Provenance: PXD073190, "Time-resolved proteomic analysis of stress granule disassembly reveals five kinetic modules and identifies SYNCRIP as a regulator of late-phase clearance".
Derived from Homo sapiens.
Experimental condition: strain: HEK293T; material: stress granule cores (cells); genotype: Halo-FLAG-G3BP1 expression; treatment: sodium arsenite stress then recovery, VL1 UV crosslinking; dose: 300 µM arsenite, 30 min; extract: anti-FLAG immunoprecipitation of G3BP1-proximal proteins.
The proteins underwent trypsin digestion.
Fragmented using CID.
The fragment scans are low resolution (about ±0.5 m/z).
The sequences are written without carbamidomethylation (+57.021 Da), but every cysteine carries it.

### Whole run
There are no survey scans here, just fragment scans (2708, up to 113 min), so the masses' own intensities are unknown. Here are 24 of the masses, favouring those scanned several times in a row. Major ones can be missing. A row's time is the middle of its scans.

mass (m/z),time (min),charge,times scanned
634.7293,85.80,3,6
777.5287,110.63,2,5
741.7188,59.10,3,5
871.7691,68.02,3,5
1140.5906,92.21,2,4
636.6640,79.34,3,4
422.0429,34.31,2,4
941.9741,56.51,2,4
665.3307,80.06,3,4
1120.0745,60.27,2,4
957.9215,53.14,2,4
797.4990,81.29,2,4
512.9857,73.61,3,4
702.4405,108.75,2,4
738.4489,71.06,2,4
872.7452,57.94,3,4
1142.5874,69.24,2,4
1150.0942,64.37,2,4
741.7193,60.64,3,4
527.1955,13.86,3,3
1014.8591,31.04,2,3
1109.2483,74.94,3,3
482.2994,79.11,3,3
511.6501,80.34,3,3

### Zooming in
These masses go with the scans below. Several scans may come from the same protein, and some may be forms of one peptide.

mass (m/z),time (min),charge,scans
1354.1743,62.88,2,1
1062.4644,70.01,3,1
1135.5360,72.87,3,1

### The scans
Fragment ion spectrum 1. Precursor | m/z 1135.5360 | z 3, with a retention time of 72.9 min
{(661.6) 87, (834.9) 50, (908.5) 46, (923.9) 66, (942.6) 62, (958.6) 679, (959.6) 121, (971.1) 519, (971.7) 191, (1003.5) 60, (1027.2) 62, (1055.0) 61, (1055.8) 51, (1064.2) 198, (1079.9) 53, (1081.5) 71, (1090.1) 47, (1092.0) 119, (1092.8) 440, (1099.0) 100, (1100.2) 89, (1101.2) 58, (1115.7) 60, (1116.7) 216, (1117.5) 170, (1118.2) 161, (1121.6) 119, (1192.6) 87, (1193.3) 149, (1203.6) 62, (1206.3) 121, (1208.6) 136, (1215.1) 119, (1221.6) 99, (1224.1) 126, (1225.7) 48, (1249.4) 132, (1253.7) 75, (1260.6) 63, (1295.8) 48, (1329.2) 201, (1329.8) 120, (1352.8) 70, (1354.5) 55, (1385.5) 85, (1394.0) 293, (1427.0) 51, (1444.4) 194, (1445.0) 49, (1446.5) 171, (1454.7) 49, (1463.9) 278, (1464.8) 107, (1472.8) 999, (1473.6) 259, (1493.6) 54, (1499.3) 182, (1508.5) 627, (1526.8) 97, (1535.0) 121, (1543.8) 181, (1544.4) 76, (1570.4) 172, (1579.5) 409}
Matches:
1. SCAAAGTECLISGWGNTK[Methyl]SSGSSYPSLLQCLK (prob. 0.85)
From: Trypsin (P00761, Sus scrofa), a common contaminant
Peak identities:
- 661.6: y5
- 834.9: y15²⁺
- 908.5: b9
- 942.6: y17²⁺
- 958.6: y8
- 959.6: y8 M+1
- 971.1: y18²⁺
- 1003.5: b10-H2O
- 1027.2: b20²⁺
- 1064.2: y19²⁺
- 1090.1: b22-H2O²⁺
- 1092.8: y20²⁺
- 1099.0: b22²⁺
- 1121.6: y9
- 1192.6: y22²⁺
- 1203.6: b12-H2O
- 1208.6: y10
- 1215.1: b24-H2O²⁺
- 1221.6: b12
- 1224.1: b24²⁺
- 1249.4: y23²⁺
- 1260.6: b13-H2O
- 1295.8: y11
- 1329.2: y24²⁺
- 1352.8: y12
- 1394.0: y25²⁺
- 1444.4: y26²⁺
- 1446.5: b14-H2O
- 1463.9: y27-H2O²⁺
- 1472.8: y27²⁺
- 1499.3: y28-H2O²⁺
- 1508.5: y28²⁺
- 1526.8: y14
- 1543.8: y29²⁺
- 1570.4: y30-H2O²⁺
- 1579.5: y30²⁺

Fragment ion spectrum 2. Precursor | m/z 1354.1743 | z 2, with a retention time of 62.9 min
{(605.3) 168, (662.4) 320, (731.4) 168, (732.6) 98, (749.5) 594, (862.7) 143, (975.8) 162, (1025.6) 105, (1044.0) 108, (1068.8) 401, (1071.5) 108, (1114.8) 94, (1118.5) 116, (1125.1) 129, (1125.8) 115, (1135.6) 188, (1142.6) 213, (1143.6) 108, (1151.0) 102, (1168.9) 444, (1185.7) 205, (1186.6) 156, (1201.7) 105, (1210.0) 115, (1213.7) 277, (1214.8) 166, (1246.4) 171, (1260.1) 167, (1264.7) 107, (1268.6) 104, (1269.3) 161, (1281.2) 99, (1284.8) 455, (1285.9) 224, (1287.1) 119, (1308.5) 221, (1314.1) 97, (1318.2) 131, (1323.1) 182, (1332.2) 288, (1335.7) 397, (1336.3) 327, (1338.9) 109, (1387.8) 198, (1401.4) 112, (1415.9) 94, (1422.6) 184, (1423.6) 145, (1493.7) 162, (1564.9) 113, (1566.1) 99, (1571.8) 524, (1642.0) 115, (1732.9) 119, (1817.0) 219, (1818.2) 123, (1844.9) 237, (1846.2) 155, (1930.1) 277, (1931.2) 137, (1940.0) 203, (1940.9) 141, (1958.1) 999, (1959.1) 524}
Matches:
1. VATVSLPRSCAAAGTECLISGWGNTK with an M+1 precursor (prob. 0.99)
From: Trypsin (P00761, Sus scrofa), a common contaminant
Peak identities:
- 605.3: y5
- 662.4: y6
- 731.4: y7-H2O
- 732.6: y7-H2O M+1
- 749.5: y7
- 1068.8: y20²⁺
- 1071.5: b10
- 1118.5: y10-NH3
- 1125.1: y21²⁺
- 1135.6: y10
- 1142.6: b11
- 1143.6: b11 M+1
- 1168.9: y22²⁺
- 1185.7: a12
- 1213.7: b12
- 1214.8: b12 M+1
- 1264.7: y11
- 1268.6: y24²⁺
- 1284.8: b13
- 1285.9: b13 M+1
- 1422.6: y13
- 1423.6: y13 M+1
- 1493.7: y14
- 1564.9: y15
- 1566.1: y15 M+1
- 1571.8: b16
- 1817.0: a18
- 1844.9: b18
- 1940.0: b19-H2O
- 1940.9: b19-H2O M+1
- 1958.1: b19
- 1959.1: b19 M+1

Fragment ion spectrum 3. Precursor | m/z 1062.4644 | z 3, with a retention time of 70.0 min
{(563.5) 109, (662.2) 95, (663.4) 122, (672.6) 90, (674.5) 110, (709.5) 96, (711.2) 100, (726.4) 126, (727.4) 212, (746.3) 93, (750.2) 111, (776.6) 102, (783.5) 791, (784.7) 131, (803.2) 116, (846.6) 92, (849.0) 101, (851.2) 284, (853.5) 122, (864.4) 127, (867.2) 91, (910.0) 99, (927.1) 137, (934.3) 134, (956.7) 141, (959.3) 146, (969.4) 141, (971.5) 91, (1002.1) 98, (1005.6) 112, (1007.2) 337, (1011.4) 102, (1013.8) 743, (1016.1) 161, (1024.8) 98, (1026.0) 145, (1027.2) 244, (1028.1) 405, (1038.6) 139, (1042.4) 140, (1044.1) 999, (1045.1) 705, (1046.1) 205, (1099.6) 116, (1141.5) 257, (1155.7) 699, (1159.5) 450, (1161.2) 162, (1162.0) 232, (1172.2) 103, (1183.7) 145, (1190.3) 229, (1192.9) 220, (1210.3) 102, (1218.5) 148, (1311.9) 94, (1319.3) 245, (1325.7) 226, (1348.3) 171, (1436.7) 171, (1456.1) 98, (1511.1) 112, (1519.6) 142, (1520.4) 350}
Matches:
1. DSCQGDSGGPVVCN[Deamidated]GQLQGIVSWGYGCAQK (prob. 0.80)
2. DSCQGDSGGPVVCNGQ[Deamidated]LQGIVSWGYGCAQK (prob. 0.05)
Positional isomers that this scan does not fully resolve.
From: Trypsin (P00761, Sus scrofa), a common contaminant
Peak identities (top candidate):
- 563.5: y5
- 663.4: b6 or y12²⁺
- 726.4: y6
- 727.4: y13²⁺
- 746.3: b15²⁺
- 750.2: b7
- 783.5: y7
- 784.7: y7 M+1
- 864.4: b9
- 867.2: b17²⁺
- 934.3: y17²⁺
- 969.4: y8
- 1007.2: b20-H2O²⁺
- 1013.8: y18²⁺
- 1016.1: b20²⁺
- 1038.6: y9-H2O
- 1042.4: b11-H2O
- 1141.5: b12-H2O
- 1155.7: y10
- 1159.5: b12
- 1162.0: y21²⁺
- 1190.3: y22²⁺
- 1218.5: y23²⁺
- 1325.7: y12
- 1348.3: y26²⁺
- 1436.7: y13-NH3
- 1456.1: b28²⁺
- 1520.4: b29²⁺

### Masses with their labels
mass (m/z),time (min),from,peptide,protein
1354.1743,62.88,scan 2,VATVSLPRSCAAAGTECLISGWGNTK with an M+1 precursor,"Trypsin (P00761) of Sus scrofa, a contaminant"
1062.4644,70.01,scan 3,DSCQGDSGGPVVCN[Deamidated]GQLQGIVSWGYGCAQK (site uncertain),"Trypsin (P00761) of Sus scrofa, a contaminant"
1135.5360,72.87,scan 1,SCAAAGTECLISGWGNTK[Methyl]SSGSSYPSLLQCLK,"Trypsin (P00761) of Sus scrofa, a contaminant"

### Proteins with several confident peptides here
- Scans 1, 2 and 3: 3 peptides of Trypsin (P00761, Sus scrofa), a common contaminant. These scans cover residues 108-147 and 179-208 of its 231 residues.